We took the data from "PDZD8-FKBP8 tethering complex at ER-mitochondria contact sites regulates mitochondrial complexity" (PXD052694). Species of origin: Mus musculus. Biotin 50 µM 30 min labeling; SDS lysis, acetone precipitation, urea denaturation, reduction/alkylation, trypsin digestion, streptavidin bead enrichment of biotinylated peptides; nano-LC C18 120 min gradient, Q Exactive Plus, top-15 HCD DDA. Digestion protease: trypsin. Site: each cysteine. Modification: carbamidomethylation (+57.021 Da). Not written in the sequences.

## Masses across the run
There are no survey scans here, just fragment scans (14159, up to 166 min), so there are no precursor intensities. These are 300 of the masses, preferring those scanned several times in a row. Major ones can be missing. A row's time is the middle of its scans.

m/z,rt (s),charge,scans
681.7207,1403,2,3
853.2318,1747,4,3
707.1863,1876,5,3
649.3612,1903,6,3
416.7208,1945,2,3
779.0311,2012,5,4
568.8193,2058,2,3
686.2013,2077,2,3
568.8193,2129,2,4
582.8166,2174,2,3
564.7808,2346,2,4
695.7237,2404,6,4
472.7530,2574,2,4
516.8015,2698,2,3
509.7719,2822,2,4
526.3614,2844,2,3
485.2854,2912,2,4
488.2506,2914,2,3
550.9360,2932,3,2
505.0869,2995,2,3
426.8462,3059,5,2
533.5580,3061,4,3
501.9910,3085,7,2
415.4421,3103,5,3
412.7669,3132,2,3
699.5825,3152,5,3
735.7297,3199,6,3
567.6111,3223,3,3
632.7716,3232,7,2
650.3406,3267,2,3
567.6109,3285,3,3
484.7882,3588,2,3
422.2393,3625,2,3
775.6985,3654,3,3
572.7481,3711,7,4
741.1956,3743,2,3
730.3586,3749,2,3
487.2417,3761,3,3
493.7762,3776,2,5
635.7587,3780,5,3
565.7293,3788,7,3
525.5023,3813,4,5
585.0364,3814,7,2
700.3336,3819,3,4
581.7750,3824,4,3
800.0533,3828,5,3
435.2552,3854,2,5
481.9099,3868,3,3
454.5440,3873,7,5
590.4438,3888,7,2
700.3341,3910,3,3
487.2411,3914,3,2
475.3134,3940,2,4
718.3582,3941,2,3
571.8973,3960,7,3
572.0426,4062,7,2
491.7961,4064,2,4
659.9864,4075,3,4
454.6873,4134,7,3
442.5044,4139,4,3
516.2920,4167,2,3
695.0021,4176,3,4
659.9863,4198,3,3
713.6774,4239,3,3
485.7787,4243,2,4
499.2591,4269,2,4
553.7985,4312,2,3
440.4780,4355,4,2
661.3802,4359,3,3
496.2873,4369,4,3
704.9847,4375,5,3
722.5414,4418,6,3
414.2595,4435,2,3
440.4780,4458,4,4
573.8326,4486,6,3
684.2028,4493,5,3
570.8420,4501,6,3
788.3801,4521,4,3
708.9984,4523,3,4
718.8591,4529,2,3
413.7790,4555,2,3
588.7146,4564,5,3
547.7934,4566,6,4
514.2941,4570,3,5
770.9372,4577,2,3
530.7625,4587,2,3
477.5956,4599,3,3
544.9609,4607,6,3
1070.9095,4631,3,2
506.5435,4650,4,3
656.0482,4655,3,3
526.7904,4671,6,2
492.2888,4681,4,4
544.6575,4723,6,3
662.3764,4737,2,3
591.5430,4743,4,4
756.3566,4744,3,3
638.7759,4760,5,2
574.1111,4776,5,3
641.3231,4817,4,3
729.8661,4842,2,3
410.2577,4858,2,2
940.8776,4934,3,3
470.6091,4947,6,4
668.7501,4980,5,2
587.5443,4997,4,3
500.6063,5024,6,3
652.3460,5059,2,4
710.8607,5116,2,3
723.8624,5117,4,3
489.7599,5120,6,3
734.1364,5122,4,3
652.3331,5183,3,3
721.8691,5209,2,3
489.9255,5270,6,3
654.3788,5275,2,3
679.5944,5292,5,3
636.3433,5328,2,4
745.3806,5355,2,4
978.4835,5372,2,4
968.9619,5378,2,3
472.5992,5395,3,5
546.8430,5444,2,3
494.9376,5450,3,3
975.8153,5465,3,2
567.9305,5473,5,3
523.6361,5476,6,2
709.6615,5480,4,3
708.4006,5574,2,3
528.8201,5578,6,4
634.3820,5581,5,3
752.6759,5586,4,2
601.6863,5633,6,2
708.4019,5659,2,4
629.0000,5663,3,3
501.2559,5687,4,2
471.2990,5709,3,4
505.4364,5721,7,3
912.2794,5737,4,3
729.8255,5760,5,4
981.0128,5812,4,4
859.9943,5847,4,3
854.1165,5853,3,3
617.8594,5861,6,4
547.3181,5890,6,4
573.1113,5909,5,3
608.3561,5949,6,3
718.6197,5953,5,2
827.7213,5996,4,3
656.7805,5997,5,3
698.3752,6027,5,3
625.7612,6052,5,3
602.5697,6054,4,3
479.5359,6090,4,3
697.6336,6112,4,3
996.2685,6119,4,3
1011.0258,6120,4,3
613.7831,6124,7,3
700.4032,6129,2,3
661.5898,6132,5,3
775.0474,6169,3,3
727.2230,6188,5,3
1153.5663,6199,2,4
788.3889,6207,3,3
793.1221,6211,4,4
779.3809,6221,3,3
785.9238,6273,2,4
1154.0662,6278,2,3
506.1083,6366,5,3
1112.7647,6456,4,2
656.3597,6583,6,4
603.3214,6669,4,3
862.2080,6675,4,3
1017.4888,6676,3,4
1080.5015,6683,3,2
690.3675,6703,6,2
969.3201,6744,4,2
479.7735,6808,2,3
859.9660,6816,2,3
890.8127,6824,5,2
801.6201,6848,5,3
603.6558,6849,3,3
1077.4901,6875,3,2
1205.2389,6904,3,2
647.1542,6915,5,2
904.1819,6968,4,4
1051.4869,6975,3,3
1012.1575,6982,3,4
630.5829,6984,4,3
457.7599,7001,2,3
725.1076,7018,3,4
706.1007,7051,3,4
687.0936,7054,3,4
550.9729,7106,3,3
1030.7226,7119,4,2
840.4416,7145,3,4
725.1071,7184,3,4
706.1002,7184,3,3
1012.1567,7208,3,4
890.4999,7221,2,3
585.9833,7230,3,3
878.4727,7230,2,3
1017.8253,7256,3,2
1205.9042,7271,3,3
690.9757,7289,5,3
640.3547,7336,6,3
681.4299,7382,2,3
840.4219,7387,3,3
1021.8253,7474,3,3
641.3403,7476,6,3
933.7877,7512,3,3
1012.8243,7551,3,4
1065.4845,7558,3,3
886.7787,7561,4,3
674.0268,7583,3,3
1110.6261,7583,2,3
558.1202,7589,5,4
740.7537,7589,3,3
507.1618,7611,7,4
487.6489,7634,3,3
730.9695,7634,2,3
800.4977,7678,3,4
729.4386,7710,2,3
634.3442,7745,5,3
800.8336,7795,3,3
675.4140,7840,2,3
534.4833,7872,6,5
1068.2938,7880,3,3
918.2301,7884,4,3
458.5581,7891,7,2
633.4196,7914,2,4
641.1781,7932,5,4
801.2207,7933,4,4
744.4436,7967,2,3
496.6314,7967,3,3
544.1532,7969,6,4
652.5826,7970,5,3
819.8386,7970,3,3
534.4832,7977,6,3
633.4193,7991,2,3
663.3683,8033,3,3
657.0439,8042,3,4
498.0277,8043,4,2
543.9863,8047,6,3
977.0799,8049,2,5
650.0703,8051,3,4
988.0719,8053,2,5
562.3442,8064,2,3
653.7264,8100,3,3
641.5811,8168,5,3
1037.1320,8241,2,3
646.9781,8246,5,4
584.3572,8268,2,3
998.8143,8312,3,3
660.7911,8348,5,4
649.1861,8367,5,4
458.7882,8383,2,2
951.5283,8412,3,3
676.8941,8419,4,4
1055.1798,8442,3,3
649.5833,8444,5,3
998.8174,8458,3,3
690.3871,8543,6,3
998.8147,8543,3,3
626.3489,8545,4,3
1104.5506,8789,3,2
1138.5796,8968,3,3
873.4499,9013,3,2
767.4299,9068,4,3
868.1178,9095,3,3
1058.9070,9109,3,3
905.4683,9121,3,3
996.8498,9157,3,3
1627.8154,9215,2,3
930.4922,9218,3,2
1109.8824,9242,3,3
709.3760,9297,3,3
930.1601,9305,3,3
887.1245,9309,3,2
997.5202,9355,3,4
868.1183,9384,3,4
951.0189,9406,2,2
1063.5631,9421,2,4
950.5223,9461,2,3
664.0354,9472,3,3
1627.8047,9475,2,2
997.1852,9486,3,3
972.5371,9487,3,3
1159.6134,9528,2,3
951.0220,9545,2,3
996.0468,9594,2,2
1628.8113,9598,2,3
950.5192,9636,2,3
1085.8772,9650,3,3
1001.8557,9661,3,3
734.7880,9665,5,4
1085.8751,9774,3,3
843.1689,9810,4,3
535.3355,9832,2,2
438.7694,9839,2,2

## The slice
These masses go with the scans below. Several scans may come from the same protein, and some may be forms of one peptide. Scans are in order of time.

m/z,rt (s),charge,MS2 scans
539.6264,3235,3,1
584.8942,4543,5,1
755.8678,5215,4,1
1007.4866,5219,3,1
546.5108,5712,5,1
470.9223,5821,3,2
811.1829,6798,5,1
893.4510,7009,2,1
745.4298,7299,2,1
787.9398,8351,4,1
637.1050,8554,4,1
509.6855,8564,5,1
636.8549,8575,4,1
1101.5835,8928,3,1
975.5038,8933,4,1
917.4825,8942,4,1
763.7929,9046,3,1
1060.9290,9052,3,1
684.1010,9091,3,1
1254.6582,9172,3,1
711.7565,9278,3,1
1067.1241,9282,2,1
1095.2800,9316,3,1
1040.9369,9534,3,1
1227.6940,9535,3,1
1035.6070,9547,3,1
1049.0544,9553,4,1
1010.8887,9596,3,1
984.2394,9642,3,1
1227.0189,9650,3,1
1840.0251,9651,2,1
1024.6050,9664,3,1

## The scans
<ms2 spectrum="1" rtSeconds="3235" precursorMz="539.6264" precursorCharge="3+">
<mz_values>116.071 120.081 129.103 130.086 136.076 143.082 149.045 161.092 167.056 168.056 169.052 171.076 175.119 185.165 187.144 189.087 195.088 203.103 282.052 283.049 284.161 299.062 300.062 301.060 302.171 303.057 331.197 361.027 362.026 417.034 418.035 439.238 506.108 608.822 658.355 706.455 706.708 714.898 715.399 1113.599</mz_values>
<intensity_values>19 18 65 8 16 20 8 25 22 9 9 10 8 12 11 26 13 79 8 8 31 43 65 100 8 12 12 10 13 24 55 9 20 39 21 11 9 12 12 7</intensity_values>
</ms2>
Proposed sequence: unknown

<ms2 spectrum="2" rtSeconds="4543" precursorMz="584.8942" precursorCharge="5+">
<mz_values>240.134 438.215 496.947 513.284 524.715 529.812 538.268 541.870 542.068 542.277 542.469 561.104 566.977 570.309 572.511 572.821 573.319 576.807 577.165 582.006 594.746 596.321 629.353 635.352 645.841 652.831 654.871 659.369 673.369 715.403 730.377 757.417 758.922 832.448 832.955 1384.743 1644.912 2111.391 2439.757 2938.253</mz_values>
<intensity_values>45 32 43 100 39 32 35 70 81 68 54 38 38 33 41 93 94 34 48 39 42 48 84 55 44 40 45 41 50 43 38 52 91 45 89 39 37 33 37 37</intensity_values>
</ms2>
Proposed sequence: LTPHEKQCMMFSATLSKEIRPVCR as its M+1 isotope (55%) or LTPHEKQ(+0.98)CMMFSATLSKEIRPVCR (5%)
A deamidated peptide is hard to tell from a heavier isotope of the unmodified one.
Peak identities, assuming the first:
541.870	y22^5
542.068	y22^5 iso1
572.821	y9^2
573.319	y9^2 iso1
629.353	y10^2
715.403	y12^2
758.922	y13^2
832.448	y14^2
832.955	y14^2 iso1

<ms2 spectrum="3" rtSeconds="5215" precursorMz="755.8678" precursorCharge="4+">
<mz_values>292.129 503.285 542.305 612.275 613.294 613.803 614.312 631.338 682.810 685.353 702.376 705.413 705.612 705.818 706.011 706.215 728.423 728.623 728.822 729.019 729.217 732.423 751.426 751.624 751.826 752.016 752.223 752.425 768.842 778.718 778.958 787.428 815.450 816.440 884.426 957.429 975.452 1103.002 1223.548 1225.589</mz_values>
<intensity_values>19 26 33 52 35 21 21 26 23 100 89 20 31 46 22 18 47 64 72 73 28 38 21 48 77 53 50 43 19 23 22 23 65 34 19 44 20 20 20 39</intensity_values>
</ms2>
Proposed sequence: AGRTGVCICFYQNKEEYQLAQVEQK as its M+1 isotope (90%)
Peak identities:
503.285	y4
542.305	b6
614.312	y5-17
631.338	y5
685.353	y6-17
702.376	y6
815.450	y7
957.429	b16^2
975.452	b9
1103.002	b18^2

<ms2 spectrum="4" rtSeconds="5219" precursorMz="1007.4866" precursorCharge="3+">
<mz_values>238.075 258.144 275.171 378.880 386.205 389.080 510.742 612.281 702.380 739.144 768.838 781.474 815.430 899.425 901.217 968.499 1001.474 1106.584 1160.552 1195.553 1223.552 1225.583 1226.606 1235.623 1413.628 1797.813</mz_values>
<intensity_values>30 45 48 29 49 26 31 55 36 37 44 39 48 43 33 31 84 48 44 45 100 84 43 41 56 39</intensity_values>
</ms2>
Proposed sequence: AGRTGVCICFYQNKEEYQLAQVEQK as its M+1 isotope (80%) or AGRTGVCICFYQN(+0.98)KEEYQLAQVEQK (10%)
A deamidated peptide is hard to tell from a heavier isotope of the unmodified one.
Peak identities, assuming the first:
258.144	y2-17
275.171	y2
386.205	y3-18
702.380	y6
815.430	b8
1001.474	precursor-17^3
1106.584	y9
1235.623	y10
1413.628	b12

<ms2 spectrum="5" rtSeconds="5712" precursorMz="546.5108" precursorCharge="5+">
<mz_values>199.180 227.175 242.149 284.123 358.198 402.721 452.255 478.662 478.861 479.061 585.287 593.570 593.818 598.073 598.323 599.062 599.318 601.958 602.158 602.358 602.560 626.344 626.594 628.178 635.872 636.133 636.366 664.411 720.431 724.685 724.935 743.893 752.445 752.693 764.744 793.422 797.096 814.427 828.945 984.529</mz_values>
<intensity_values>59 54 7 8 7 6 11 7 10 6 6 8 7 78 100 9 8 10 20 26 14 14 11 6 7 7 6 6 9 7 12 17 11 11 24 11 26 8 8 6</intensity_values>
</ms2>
Proposed sequence: LLLPGELAKHAVSEGTKAVTKYTSSK (90%)
Peak identities:
199.180	a2
227.175	b2
284.123	int. PGE
478.662	y23^5
478.861	y23^5 iso1
479.061	y23^5 iso2
585.287	y5
743.893	y14^2
764.744	y22^3
793.422	y15^2
797.096	y23^3
814.427	y7
828.945	y16^2
984.529	y9

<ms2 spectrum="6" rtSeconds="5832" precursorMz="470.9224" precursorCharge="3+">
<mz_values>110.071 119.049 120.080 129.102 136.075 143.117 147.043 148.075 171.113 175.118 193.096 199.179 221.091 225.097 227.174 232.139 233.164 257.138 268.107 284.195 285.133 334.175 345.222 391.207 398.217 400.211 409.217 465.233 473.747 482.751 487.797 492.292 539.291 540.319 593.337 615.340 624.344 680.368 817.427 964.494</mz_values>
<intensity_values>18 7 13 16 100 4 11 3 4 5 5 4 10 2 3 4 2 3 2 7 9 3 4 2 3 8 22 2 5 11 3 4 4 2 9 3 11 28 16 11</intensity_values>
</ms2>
Proposed sequence: YGLIFHSTFIGR (99%)
Peak identities:
110.071	imm(H)
120.080	imm(F)
136.075	imm(Y)
143.117	int. GL-28
171.113	int. GL
175.118	y1
193.096	a2
199.179	int. LI-28
221.091	b2
225.097	int. HS
227.174	int. LI
232.139	y2
257.138	int. FH-28
284.195	int. GLI
285.133	int. FH
334.175	b3
345.222	y3
398.217	int. IFH
400.211	y7-18^2
409.217	y7^2
473.747	y8-18^2
482.751	y8^2
492.292	y4
539.291	y9^2
593.337	y5
615.340	y11-18^2
624.344	y11^2
680.368	y6
817.427	y7
964.494	y8

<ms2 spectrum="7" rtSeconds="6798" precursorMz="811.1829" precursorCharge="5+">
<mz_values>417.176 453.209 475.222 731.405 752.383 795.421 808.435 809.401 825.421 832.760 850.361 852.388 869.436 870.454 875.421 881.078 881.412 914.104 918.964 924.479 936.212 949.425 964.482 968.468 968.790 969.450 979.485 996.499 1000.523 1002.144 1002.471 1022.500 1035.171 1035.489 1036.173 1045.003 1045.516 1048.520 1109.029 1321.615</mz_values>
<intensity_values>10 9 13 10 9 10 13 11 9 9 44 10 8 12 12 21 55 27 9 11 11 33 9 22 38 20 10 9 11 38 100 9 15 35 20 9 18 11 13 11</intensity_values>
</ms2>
Proposed sequence: SLHDPDGQVVTYVSEAHEHDGYLYLGSFRSPFICR (90%)
Peak identities:
417.176	b8-17^2
453.209	b4
475.222	b9^2
808.435	y13^2
850.361	b8
881.078	y22^3
881.412	y22^3 iso1
914.104	y23^3
949.425	b9
968.468	y24^3
1002.144	y25^3
1002.471	y25^3 iso1
1035.171	y26^3
1035.489	y17-18^2
1048.520	b10
1109.029	y18^2

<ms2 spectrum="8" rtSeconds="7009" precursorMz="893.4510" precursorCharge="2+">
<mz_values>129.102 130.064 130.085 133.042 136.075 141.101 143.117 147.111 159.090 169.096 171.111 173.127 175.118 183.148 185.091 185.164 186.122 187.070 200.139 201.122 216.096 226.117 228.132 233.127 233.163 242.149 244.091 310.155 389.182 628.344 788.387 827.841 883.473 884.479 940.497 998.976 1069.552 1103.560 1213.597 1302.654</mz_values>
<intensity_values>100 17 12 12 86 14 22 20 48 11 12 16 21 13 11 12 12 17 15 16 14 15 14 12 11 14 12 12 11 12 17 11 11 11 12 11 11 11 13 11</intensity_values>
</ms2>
Proposed sequence: no reliable match

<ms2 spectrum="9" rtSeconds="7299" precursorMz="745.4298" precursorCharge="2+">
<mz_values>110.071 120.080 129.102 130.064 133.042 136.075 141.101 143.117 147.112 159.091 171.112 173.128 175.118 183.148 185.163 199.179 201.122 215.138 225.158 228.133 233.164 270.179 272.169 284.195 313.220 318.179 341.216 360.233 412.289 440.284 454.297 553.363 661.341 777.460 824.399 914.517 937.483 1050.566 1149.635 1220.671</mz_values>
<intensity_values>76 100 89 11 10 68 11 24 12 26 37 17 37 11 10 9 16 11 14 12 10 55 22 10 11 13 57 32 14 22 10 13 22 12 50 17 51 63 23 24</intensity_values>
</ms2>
Proposed sequence: GLVAVLLYWDGKR (99%)
Peak identities:
136.075	imm(Y)
143.117	a2
159.091	imm(W)
171.112	b2
175.118	y1
270.179	b3
284.195	int. LVA
313.220	a4
341.216	b4
360.233	y3
412.289	a5
440.284	b5
553.363	b6
661.341	y5
824.399	y6
937.483	y7
1050.566	y8
1149.635	y9
1220.671	y10

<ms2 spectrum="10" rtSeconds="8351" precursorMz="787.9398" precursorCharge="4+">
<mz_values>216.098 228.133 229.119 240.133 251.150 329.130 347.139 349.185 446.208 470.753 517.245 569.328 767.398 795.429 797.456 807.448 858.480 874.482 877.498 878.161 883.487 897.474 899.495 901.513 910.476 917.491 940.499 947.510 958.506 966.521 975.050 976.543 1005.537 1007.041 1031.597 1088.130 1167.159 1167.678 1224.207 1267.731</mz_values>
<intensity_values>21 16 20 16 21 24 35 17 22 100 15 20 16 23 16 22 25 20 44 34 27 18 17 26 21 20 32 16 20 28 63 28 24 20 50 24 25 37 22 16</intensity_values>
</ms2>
Proposed sequence: MSQVAPSLSALIGEAVGARLIAHAGSLTNLAK as its M+2 isotope (90%)
Peak identities:
216.098	int. AGS
228.133	int. AVG
329.130	b3-18
347.139	b3
446.208	b4
517.245	b5
569.328	int. PSLSAL
874.482	y9
877.498	y27^3
966.521	y20-17^2
975.050	y20^2
976.543	b20^2
1031.597	y21^2
1088.130	y22^2
1167.159	y24^2

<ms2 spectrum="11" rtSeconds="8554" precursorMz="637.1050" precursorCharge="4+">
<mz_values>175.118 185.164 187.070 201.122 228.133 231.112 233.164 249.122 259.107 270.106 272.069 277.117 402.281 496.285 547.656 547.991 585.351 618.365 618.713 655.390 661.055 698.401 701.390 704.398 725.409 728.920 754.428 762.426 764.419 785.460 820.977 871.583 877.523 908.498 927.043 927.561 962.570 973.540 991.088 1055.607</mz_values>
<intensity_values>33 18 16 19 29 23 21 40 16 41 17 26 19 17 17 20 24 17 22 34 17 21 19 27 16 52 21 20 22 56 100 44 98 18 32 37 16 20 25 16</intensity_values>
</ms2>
Proposed sequence: GTEFEGAVIALFHLLATRTDKVR as its M+1 isotope (99%)
Peak identities:
175.118	y1
187.070	int. EG
228.133	int. GAV
249.122	int. EF-28
259.107	int. EF-18
270.106	b3-18
277.117	int. EF
402.281	y3
547.656	y14^3
547.991	y14^3 iso1
585.351	y15^3
618.365	y5
655.390	y11^2
661.055	y18^3
728.920	y12^2
785.460	y13^2
820.977	y14^2
877.523	y15^2
927.043	y16^2
962.570	y17^2
991.088	y18^2
1055.607	y19^2

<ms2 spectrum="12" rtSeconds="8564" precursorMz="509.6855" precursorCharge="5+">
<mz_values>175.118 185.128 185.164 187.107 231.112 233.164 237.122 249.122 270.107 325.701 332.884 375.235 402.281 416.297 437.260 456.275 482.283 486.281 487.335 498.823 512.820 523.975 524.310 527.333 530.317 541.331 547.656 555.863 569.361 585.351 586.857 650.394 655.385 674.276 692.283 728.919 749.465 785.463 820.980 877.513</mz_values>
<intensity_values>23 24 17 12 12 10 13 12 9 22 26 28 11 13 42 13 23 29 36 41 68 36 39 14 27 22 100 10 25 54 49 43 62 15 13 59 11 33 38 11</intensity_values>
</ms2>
Proposed sequence: GTEFEGAVIALFHLLATRTDKVR (90%)
Peak identities:
175.118	y1
185.128	int. IA
270.107	b3-18
402.281	y3
437.260	y11^3
486.281	y12^3
523.975	y13^3
524.310	y13^3 iso1
530.317	y9^2
547.656	y14^3
585.351	y15^3
586.857	y10^2
655.385	y11^2
674.276	b7-18
692.283	b7
728.919	y12^2
785.463	y13^2
820.980	y14^2
877.513	y15^2

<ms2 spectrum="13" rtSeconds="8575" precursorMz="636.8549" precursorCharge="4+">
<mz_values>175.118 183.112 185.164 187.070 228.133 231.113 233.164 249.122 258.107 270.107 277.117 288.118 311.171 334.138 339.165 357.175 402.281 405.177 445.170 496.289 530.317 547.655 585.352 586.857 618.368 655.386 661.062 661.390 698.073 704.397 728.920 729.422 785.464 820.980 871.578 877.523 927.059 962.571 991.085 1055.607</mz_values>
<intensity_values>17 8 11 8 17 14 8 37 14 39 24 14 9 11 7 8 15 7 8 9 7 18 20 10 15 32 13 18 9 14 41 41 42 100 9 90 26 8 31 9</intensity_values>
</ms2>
Same neutral mass as scan 12, at another charge and at about the same time. The peaks in common include scan 12's y10^2, y11^2, y12^2, y13^2, y14^2, y14^3, y15^2 and y15^3.
Proposed sequence: GTEFEGAVIALFHLLATRTDKVR (99%)
Peak identities:
175.118	y1
187.070	int. EG
228.133	int. GAV
249.122	int. EF-28
258.107	int. EGA
270.107	b3-18
277.117	int. EF
288.118	b3
334.138	int. FEG
357.175	int. EGAV
402.281	y3
405.177	int. FEGA
530.317	y9^2
547.655	y14^3
585.352	y15^3
586.857	y10^2
655.386	y11^2
661.062	y18^3
661.390	y18^3 iso1
728.920	y12^2
729.422	y12^2 iso1
785.464	y13^2
820.980	y14^2
877.523	y15^2
927.059	y16^2
962.571	y17^2
991.085	y18^2
1055.607	y19^2

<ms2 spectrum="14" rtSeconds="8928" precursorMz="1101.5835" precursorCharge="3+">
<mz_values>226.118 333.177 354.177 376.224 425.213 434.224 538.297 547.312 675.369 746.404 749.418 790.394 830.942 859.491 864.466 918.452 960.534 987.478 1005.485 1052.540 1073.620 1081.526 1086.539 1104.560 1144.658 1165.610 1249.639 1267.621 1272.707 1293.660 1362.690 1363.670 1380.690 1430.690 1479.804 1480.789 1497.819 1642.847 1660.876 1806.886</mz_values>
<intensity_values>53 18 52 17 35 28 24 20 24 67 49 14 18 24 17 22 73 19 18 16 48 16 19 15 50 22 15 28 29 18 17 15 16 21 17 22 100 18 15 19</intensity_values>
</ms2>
Proposed sequence: LVYPPFFMGLGASVYYPQQAITIAQITGEK (99%)
Peak identities:
226.118	int. PQ
333.177	y3
354.177	int. PQQ
376.224	b3
425.213	int. PQQA
434.224	y4
538.297	int. PQQAI
547.312	y5
675.369	y6
746.404	y7
749.418	y14^2
830.942	y15^2
859.491	y8
864.466	b7
960.534	y9
1052.540	b9
1073.620	y10
1144.658	y11
1165.610	b10
1272.707	y12
1293.660	b12
1362.690	b13-18
1380.690	b13
1479.804	y14-18
1480.789	y14-17
1497.819	y14
1642.847	b15
1660.876	y15

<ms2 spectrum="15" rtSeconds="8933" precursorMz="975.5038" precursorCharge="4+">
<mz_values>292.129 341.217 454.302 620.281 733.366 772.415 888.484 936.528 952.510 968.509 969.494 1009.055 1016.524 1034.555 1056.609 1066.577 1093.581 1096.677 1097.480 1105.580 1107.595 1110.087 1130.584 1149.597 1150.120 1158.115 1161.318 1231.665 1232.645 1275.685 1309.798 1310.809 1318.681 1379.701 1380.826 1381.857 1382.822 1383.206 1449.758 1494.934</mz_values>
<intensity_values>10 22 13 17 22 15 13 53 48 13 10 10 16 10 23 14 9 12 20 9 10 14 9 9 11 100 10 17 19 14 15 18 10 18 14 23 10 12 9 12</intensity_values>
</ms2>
Proposed sequence: AFCQLISTLVESSFPSNLGAGLRPPGFDPYLQFLR as its M+1 isotope (90%)
Peak identities:
620.281	b5
733.366	b6
772.415	y21^3
888.484	y15^2
936.528	y7
952.510	y17^2
1009.055	y18^2
1016.524	b9-18
1093.581	y30^3
1149.597	y21-17^2
1158.115	y21^2
1231.665	y22^2
1318.681	y24^2
1383.206	y25^2
1449.758	y12

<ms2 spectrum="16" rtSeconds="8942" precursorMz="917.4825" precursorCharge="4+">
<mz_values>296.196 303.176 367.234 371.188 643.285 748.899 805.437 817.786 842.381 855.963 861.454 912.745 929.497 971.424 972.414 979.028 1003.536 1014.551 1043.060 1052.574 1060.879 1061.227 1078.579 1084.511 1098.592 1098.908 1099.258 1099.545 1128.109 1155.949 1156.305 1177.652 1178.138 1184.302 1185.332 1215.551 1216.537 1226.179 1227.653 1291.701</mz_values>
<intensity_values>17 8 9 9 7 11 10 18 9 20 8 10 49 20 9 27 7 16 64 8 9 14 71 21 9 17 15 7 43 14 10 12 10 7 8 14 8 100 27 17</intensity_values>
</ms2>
Proposed sequence: VLDDEAAQELMPVVAGAVFTLTAHLSQAVRTEQR as its M+1 isotope (90%)
Peak identities:
296.196	int. PVV
303.176	y2
367.234	int. PVVA
643.285	b6
748.899	y13^2
805.437	y14^2
817.786	y23^3
842.381	b8
855.963	y15^2
861.454	y24^3
929.497	y16^2
971.424	b9
979.028	y17^2
1014.551	y18^2
1043.060	y19^2
1078.579	y20^2
1084.511	b10
1128.109	y21^2
1177.652	y22^2
1215.551	b11
1226.179	y23^2
1291.701	y24^2

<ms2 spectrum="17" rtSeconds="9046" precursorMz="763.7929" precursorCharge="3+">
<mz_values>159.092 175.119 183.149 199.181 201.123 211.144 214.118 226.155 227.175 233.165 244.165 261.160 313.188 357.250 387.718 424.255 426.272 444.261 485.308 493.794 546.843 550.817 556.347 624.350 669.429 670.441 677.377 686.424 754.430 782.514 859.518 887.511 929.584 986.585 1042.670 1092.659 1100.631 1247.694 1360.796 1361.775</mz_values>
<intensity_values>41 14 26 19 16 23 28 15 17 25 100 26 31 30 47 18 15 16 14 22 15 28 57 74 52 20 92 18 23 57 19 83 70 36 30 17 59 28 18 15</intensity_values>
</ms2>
Proposed sequence: RLPYFPIVNFLFLIAQLPK (99%)
Peak identities:
175.119	b3-18^2
183.149	int. LP-28
199.181	int. LI-28
211.144	int. LP
214.118	int. VN
226.155	y2-18
227.175	int. LI
233.165	int. FL-28
244.165	y2
261.160	int. FL
313.188	int. IAQ
357.250	y3
387.718	b6^2
424.255	int. PIVN
426.272	int. LIAQ
444.261	b7^2
485.308	y4
493.794	b8^2
550.817	b9^2
556.347	y5
624.350	b10^2
669.429	y6
677.377	b5
754.430	b12^2
782.514	y7
859.518	a7
887.511	b7
929.584	y8
986.585	b8
1042.670	y9
1100.631	b9
1247.694	b10

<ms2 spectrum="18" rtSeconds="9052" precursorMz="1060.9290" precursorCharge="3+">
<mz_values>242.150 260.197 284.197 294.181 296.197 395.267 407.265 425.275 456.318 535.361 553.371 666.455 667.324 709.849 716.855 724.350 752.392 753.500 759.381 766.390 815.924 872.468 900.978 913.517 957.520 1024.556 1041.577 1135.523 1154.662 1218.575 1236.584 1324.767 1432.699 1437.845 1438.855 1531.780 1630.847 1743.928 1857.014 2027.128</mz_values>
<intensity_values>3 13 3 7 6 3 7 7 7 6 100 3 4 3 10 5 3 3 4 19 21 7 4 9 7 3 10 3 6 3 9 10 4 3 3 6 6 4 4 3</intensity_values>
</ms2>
Proposed sequence: LALCEHPQWTPVVVILGLLQCSIPPVLK (99%)
Peak identities:
242.150	int. LQ
260.197	y2
284.197	int. ILG
294.181	int. PPV
296.197	int. PVV
395.267	int. PVVV
407.265	int. IPPV
456.318	y4
553.371	y5
666.455	y6
667.324	b11^2
716.855	b12^2
724.350	b6
766.390	b13^2
815.924	b14^2
872.468	b15^2
913.517	y8
957.520	b17^2
1024.556	y9-17
1041.577	y9
1154.662	y10
1218.575	b10-18
1236.584	b10
1324.767	y12
1432.699	b12
1437.845	y13
1438.855	y13 iso1
1531.780	b13
1630.847	b14
1743.928	b15
1857.014	b16
2027.128	b18

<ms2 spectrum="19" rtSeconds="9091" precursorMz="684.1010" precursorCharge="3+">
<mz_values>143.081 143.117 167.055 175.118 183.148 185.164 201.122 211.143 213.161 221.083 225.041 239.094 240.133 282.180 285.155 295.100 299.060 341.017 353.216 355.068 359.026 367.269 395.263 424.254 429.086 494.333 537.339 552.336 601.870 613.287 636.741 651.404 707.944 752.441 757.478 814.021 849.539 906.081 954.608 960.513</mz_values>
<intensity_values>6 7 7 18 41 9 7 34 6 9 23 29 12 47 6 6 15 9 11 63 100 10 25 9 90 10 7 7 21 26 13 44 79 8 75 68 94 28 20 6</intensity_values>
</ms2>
Proposed sequence: AAPLALVLVVAVTVRAALFR (99%)
Peak identities:
143.081	b2
175.118	y1
183.148	int. PL-28
185.164	int. LV-28
201.122	int. VT
211.143	int. PL
213.161	int. LV
240.133	b3
282.180	int. APL
353.216	b4
395.263	int. PLAL
424.254	b5
494.333	int. PLALV
537.339	b6
552.336	y10^2
601.870	y11^2
636.741	y18^3
651.404	y12^2
707.944	y13^2
757.478	y14^2
814.021	y15^2
849.539	y16^2
906.081	y17^2
954.608	y18^2

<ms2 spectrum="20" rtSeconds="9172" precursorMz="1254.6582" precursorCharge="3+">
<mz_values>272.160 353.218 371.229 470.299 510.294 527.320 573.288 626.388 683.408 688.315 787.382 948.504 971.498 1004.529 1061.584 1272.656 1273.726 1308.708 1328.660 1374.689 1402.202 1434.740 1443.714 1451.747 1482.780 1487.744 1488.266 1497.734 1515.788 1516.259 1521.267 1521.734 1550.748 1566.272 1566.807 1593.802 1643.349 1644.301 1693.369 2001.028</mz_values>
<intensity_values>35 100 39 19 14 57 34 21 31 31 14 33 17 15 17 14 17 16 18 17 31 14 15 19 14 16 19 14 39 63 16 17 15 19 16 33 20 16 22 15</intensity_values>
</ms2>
Proposed sequence: unassigned

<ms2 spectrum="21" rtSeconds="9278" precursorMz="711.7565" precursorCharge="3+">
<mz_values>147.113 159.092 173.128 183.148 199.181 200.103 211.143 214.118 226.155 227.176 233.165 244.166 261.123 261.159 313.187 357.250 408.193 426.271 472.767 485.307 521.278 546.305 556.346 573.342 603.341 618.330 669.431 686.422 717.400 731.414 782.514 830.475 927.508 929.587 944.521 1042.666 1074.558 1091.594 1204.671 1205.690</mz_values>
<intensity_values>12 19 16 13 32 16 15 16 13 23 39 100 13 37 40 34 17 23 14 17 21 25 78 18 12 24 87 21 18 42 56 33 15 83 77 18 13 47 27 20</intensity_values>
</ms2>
Relative to scan 17, the neutral mass is about 156.11 Da lighter. Shared peaks include that scan's y2, y3, y4, y5, y6, y7, y8 and y9. Moved by the same mass: that scan's b5 to 521.278 (b4 here), b7 to 731.414 (b6 here), b8 to 830.475 (b7 here), b9 to 944.521 (b8 here), b10 to 1091.594 (b9 here).
Proposed sequence: LPYFPIVNFLFLIAQLPK (98%)
Peak identities:
147.113	y1
183.148	a2
199.181	int. LI-28
200.103	int. AQ
211.143	b2
214.118	int. VN
226.155	y2-18
227.176	int. LI
233.165	int. FL-28
244.166	y2
261.123	int. PY
261.159	int. FL
313.187	int. IAQ
357.250	y3
408.193	int. PYF
426.271	int. LIAQ
485.307	y4
521.278	b4
556.346	y5
618.330	b5
669.431	y6
717.400	int. PYFPIV
731.414	b6
782.514	y7
830.475	b7
927.508	b8-17
929.587	y8
944.521	b8
1042.666	y9
1074.558	b9-17
1091.594	b9
1204.671	b10

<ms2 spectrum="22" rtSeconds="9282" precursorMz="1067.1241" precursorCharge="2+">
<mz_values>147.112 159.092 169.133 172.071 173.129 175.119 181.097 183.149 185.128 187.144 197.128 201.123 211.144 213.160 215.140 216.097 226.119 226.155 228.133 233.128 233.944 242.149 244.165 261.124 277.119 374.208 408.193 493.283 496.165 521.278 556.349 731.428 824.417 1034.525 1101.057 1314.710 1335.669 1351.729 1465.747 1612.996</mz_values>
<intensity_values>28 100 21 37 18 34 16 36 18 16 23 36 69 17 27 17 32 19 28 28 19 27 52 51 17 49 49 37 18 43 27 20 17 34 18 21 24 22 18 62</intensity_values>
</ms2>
The same neutral mass as scan 21, at another charge and at about the same time. Recurring here: that scan's b2, b4, y1, y2 and y5.
Proposed sequence: LPYFPIVNFLFLIAQLPK (90%)
Peak identities:
147.112	y1
183.149	a2
211.144	b2
226.155	y2-18
244.165	y2
374.208	b3
408.193	int. PYF
493.283	a4
521.278	b4
556.349	y5
1351.729	b11
1612.996	y14

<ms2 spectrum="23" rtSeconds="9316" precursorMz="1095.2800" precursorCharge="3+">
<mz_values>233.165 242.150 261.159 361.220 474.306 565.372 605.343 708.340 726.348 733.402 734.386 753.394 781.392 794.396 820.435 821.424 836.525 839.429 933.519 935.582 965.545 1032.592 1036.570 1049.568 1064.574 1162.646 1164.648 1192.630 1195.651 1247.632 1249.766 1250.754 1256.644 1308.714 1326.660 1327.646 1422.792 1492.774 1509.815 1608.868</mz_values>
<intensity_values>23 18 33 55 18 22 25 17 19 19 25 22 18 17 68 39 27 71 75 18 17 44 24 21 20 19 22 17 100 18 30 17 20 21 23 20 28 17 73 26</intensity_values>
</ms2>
Proposed sequence: LFYTSNIPIILQSALVSNLYVISQMLSVR as its M+1 isotope (98%)
Peak identities:
233.165	a2
242.150	int. LQ
261.159	b2
361.220	y3
474.306	y4
565.372	int. PIILQ
605.343	y5
708.340	b6-18
726.348	b6
733.402	y6
820.435	y7
821.424	b7-18
839.429	b7
933.519	y8
1032.592	y9
1049.568	b9
1162.646	b10
1195.651	y10
1308.714	y11
1422.792	y12
1492.774	y13-17
1509.815	y13
1608.868	y14

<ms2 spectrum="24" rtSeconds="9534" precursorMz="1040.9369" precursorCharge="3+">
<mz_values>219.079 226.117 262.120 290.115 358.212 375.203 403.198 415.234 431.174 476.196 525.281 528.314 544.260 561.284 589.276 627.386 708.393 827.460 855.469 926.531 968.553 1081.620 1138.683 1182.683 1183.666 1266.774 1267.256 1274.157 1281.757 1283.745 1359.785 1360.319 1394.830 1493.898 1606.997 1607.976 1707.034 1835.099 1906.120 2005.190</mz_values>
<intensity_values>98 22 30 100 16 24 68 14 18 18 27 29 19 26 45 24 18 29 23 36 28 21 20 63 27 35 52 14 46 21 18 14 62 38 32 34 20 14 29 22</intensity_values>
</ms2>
Proposed sequence: M(+15.99)AALWPFLGIVAEVLVLVTIIFIYEKR (99%)
Peak identities:
219.079	b2
226.117	b3-64
262.120	a3
290.115	b3
358.212	int. PFL
375.203	a4
403.198	b4
415.234	y3-17
525.281	b5-64
528.314	int. PFLGI
561.284	a5
589.276	b5
627.386	int. PFLGIV
708.393	y5
855.469	y6
968.553	y7
1081.620	y8
1182.683	y9
1266.774	y22^2
1281.757	y10
1359.785	y23^2
1394.830	y11
1493.898	y12
1606.997	y13
1835.099	y15
1906.120	y16
2005.190	y17

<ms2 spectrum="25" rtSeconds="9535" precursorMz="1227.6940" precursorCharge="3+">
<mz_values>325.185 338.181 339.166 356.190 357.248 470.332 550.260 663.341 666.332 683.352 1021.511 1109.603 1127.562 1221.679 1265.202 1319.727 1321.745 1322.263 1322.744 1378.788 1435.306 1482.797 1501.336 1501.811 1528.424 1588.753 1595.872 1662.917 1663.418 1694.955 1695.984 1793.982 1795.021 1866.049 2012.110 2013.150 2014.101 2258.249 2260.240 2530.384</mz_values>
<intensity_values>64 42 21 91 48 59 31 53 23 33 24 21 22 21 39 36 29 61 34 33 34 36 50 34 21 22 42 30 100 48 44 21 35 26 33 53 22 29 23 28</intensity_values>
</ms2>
Proposed sequence: QNLPNLMNLIATVFVFAVVIYFQGFRVDLPIK as its M+1 isotope (80%) or QNLPN(+0.98)LMNLIATVFVFAVVIYFQGFRVDLPIK (10%)
A deamidated peptide is hard to tell from a heavier isotope of the unmodified one.
Peak identities, assuming the first:
325.185	int. NLP
338.181	b3-18
339.166	b3-17
356.190	b3
357.248	y3
470.332	y4
550.260	b5-17
663.341	b6-17
683.352	int. PNLMNL
1021.511	b9-17
1221.679	precursor-17^3
1265.202	y22^2
1319.727	y11
1321.745	y23^2
1435.306	y25^2
1482.797	y12
1595.872	y13
1662.917	y29^2
1663.418	y29^2 iso1
1694.955	y14
1793.982	y15
2012.110	y17
2258.249	y19

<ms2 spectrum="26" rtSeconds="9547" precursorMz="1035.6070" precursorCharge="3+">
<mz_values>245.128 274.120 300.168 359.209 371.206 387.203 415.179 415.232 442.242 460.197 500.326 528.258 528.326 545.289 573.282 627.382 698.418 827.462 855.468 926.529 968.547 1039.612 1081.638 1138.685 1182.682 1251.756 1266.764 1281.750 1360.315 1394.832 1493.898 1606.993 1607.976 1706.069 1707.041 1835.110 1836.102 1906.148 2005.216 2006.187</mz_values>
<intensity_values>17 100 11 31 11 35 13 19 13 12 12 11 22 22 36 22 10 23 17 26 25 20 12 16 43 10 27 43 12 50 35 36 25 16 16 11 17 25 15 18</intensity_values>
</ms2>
Compared with scan 24, this peptide measures about 15.99 Da lighter. The peaks in common include scan 24's y10, y11, y12, y13, y15, y16, y17 and y22^2. Shifted by that mass: that scan's b3 to 274.120, b4 to 387.203, b5 to 573.282.
Proposed sequence: MAALWPFLGIVAEVLVLVTIIFIYEKR (99%)
Peak identities:
245.128	int. PF
274.120	b3
300.168	int. LW
359.209	a4
371.206	int. ALW
387.203	b4
415.232	y3-17
442.242	int. AALW
545.289	a5
573.282	b5
627.382	int. PFLGIV
855.468	y6
968.547	y7
1081.638	y8
1182.682	y9
1266.764	y22^2
1281.750	y10
1394.832	y11
1493.898	y12
1606.993	y13
1706.069	y14
1835.110	y15
1836.102	y15 iso1
1906.148	y16
2005.216	y17

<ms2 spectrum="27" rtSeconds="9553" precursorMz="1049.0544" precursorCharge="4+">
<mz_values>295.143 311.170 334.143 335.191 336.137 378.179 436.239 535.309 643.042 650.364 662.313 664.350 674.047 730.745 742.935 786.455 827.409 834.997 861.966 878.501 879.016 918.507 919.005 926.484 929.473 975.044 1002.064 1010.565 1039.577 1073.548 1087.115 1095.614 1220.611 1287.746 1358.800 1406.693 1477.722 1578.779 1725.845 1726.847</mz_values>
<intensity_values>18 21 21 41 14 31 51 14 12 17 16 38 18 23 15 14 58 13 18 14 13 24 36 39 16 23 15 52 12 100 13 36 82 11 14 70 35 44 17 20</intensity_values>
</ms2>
Proposed sequence: YTSPVNPAVFPHLTVVLLAIGMFFTAWFFVYEVTSTK (99%)
Peak identities:
295.143	int. FF
311.170	int. PVN
334.143	b3-18
335.191	y3
336.137	int. GMF
436.239	y4
535.309	y5
662.313	b6
664.350	y6
827.409	y7
861.966	b16^2
918.507	b17^2
919.005	b17^2 iso1
926.484	y8
929.473	b9
975.044	b18^2
1010.565	b19^2
1073.548	y9
1087.115	b21-17^2
1095.614	b21^2
1220.611	y10
1406.693	y11
1477.722	y12
1578.779	y13
1725.845	y14
1726.847	y14 iso1

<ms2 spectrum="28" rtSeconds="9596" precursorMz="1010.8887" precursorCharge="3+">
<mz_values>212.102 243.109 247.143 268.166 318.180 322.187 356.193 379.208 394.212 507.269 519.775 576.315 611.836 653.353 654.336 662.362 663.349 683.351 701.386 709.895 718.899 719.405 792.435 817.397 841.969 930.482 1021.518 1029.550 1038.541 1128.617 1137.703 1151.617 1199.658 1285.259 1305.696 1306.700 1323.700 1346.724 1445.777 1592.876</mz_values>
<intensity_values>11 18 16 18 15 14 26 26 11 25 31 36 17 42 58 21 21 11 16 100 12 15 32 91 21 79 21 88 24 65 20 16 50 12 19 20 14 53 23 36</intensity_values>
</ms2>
Proposed sequence: QNLPNLM(+15.99)NLIATVFVFAVVIYFQGFR (90%)
Peak identities:
212.102	int. PN
243.109	b2
247.143	int. VF
318.180	int. VFA
322.187	y2
356.193	b3
379.208	y3
394.212	int. FVF
507.269	y4
654.336	y5
662.362	b6-18
663.349	b6-17
817.397	y6
930.482	y7
1029.550	y8
1128.617	y9
1199.658	y10
1346.724	y11

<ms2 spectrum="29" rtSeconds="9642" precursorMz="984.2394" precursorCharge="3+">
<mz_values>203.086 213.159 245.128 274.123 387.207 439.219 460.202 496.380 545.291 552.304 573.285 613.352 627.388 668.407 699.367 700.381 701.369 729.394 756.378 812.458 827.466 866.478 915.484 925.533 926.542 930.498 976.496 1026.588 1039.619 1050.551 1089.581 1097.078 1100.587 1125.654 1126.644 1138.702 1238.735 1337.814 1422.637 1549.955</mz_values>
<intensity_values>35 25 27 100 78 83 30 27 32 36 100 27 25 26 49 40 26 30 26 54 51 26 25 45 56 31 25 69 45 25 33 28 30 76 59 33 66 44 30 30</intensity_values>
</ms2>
Proposed sequence: MAALWPFLGIVAEVLVLVTIIFIYEK as its M+2 isotope (99%)
Peak identities:
203.086	b2
213.159	int. IV
245.128	int. PF
274.123	b3
387.207	b4
439.219	y3
545.291	a5
552.304	y4
573.285	b5
627.388	int. PFLGIV
699.367	y5
812.458	y6
925.533	y7
926.542	y7 iso1
930.498	b8
1026.588	y8
1100.587	b10
1125.654	y9
1238.735	y10
1337.814	y11
1549.955	y13

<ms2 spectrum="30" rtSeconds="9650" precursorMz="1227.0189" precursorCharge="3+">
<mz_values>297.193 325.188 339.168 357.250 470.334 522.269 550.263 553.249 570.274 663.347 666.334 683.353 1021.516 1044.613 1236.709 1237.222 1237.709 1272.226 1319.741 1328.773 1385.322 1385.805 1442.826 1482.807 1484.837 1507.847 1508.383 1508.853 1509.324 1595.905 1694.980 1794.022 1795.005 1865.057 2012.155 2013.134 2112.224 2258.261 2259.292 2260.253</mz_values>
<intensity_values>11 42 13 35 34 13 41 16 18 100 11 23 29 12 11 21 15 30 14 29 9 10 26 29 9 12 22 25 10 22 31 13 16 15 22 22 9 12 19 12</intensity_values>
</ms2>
Proposed sequence: (-17.03)-QNLPNLM(+15.99)NLIATVFVFAVVIYFQGFRVDLPIK (90%)
Peak identities:
325.188	int. NLP
339.168	b3
357.250	y3
470.334	y4
522.269	a5
550.263	b5
663.347	b6
1044.613	y9
1319.741	y11
1482.807	y12
1508.853	y26^2
1595.905	y13
1694.980	y14
1794.022	y15
1865.057	y16
2012.155	y17
2258.261	y19

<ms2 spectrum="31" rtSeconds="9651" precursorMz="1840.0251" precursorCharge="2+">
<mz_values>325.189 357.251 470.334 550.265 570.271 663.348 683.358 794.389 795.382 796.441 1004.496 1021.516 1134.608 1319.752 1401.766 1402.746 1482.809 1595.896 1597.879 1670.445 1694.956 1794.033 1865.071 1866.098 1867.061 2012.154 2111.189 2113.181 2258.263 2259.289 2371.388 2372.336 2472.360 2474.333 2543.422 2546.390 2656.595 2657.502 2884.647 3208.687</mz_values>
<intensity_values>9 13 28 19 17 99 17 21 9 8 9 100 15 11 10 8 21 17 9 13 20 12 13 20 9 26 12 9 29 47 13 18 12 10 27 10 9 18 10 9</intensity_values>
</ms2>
Same neutral mass as scan 30, in a different charge state and at about the same time. The peaks in common include that scan's y11, y12, y13, y14, y15, y16, y17 and y19.
Proposed sequence: (-17.03)-QNLPNLM(+15.99)NLIATVFVFAVVIYFQGFRVDLPIK (90%)
Peak identities:
325.189	int. NLP
357.251	y3
470.334	y4
550.265	b5
663.348	b6
1319.752	y11
1482.809	y12
1595.896	y13
1694.956	y14
1794.033	y15
1865.071	y16
2012.154	y17
2111.189	y18
2258.263	y19

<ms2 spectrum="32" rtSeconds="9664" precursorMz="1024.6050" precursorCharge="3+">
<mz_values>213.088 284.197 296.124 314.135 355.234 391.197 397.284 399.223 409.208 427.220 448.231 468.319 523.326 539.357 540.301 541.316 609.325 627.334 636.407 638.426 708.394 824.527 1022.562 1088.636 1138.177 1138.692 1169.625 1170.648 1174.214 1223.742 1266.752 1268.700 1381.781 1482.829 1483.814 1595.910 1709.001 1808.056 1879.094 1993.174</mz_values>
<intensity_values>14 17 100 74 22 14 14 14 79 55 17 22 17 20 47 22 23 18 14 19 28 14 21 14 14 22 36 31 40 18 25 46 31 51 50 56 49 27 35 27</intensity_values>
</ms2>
Proposed sequence: DPTLLSVAVALLAVLLTLVFWKFIWSR (99%)
Peak identities:
213.088	b2
284.197	int. VAL
296.124	b3-18
314.135	b3
355.234	int. AVAL
399.223	a4
409.208	b4-18
427.220	b4
448.231	y3
540.301	b5
609.325	b6-18
627.334	b6
708.394	y5
1022.562	y7
1088.636	y18^2
1138.177	y19^2
1169.625	y8
1174.214	b22-17^2
1266.752	y22^2
1268.700	y9
1381.781	y10
1482.829	y11
1595.910	y12
1709.001	y13
1808.056	y14
1879.094	y15

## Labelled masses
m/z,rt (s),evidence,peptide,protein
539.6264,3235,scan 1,unassigned,-
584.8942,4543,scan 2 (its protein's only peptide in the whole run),LTPHEKQCMMFSATLSKEIRPVCR as its M+1 isotope (uncertain),"Ddx39a, if the peptide is right (rests on one peptide)"
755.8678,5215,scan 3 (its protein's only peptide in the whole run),AGRTGVCICFYQNKEEYQLAQVEQK as its M+1 isotope,Ddx21 (rests on one peptide)
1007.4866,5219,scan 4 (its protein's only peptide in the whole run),AGRTGVCICFYQNKEEYQLAQVEQK as its M+1 isotope (uncertain),Ddx21 (rests on one peptide)
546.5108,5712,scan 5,LLLPGELAKHAVSEGTKAVTKYTSSK,H2bc4 (or a close relative)
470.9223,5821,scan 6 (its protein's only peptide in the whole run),YGLIFHSTFIGR,Nop56 (rests on one peptide)
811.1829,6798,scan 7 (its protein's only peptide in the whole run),SLHDPDGQVVTYVSEAHEHDGYLYLGSFRSPFICR,Apmap (rests on one peptide)
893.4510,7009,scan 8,unassigned,-
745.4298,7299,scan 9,GLVAVLLYWDGKR,Nup205
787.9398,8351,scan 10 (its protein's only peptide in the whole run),MSQVAPSLSALIGEAVGARLIAHAGSLTNLAK as its M+2 isotope,Nop56 (rests on one peptide)
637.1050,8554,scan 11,GTEFEGAVIALFHLLATRTDKVR as its M+1 isotope,Sec61a2
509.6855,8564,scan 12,GTEFEGAVIALFHLLATRTDKVR,Sec61a2
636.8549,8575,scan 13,GTEFEGAVIALFHLLATRTDKVR,Sec61a2
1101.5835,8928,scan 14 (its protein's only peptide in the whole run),LVYPPFFMGLGASVYYPQQAITIAQITGEK,Apoo (rests on one peptide)
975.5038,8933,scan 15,AFCQLISTLVESSFPSNLGAGLRPPGFDPYLQFLR as its M+1 isotope,Nup205
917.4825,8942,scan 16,VLDDEAAQELMPVVAGAVFTLTAHLSQAVRTEQR as its M+1 isotope,Nup205
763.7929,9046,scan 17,RLPYFPIVNFLFLIAQLPK,Washc5
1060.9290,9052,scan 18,LALCEHPQWTPVVVILGLLQCSIPPVLK,Nup205
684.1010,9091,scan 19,AAPLALVLVVAVTVRAALFR,Pigu
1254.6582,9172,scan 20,unassigned,-
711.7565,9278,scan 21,LPYFPIVNFLFLIAQLPK,Washc5
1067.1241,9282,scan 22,LPYFPIVNFLFLIAQLPK,Washc5
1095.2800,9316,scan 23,LFYTSNIPIILQSALVSNLYVISQMLSVR as its M+1 isotope,Sec61a2
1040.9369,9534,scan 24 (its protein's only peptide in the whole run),M(+15.99)AALWPFLGIVAEVLVLVTIIFIYEKR,Bsg (rests on one peptide)
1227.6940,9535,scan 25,QNLPNLMNLIATVFVFAVVIYFQGFRVDLPIK as its M+1 isotope (uncertain),Sec61a2
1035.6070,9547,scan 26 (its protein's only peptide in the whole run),MAALWPFLGIVAEVLVLVTIIFIYEKR,Bsg (rests on one peptide)
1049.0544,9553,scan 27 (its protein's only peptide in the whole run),YTSPVNPAVFPHLTVVLLAIGMFFTAWFFVYEVTSTK,Tmem258 (rests on one peptide)
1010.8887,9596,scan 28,QNLPNLM(+15.99)NLIATVFVFAVVIYFQGFR,Sec61a2
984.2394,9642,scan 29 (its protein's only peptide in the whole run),MAALWPFLGIVAEVLVLVTIIFIYEK as its M+2 isotope,Bsg (rests on one peptide)
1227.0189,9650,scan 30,(-17.03)-QNLPNLM(+15.99)NLIATVFVFAVVIYFQGFRVDLPIK,Sec61a2
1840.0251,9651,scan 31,(-17.03)-QNLPNLM(+15.99)NLIATVFVFAVVIYFQGFRVDLPIK,Sec61a2
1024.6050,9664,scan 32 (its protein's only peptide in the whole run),DPTLLSVAVALLAVLLTLVFWKFIWSR,Srprb (rests on one peptide)

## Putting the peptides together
- Scans 6 and 10: 2 peptides of Nucleolar protein 56 (Nop56, Q9D6Z1). These scans cover residues 289-320 and 348-359 of its 580 residues.
- Scans 9, 15, 16 and 18: 4 peptides of MKIAA0225 protein (Nup205, Q6ZQG1). These scans cover residues 187-199, 675-702, 765-799 and 1381-1414 of its 2067 residues.
- Scans 11, 12, 13, 23, 25, 28, 30 and 31: 4 peptides of Protein transport protein Sec61 subunit alpha isoform 2 (Sec61a2, Q9JLR1). These scans cover residues 206-228, 237-268 and 283-311 of its 476 residues.
- Scans 17, 21 and 22: 2 peptides of WASH complex subunit 5 (Washc5, Q8C2E7). These scans cover residues 1035-1053 of its 1159 residues.
- Scans 24, 26 and 29: 2 peptides of Basigin (Bsg, P18572). These scans cover residues 326-352 of its 389 residues.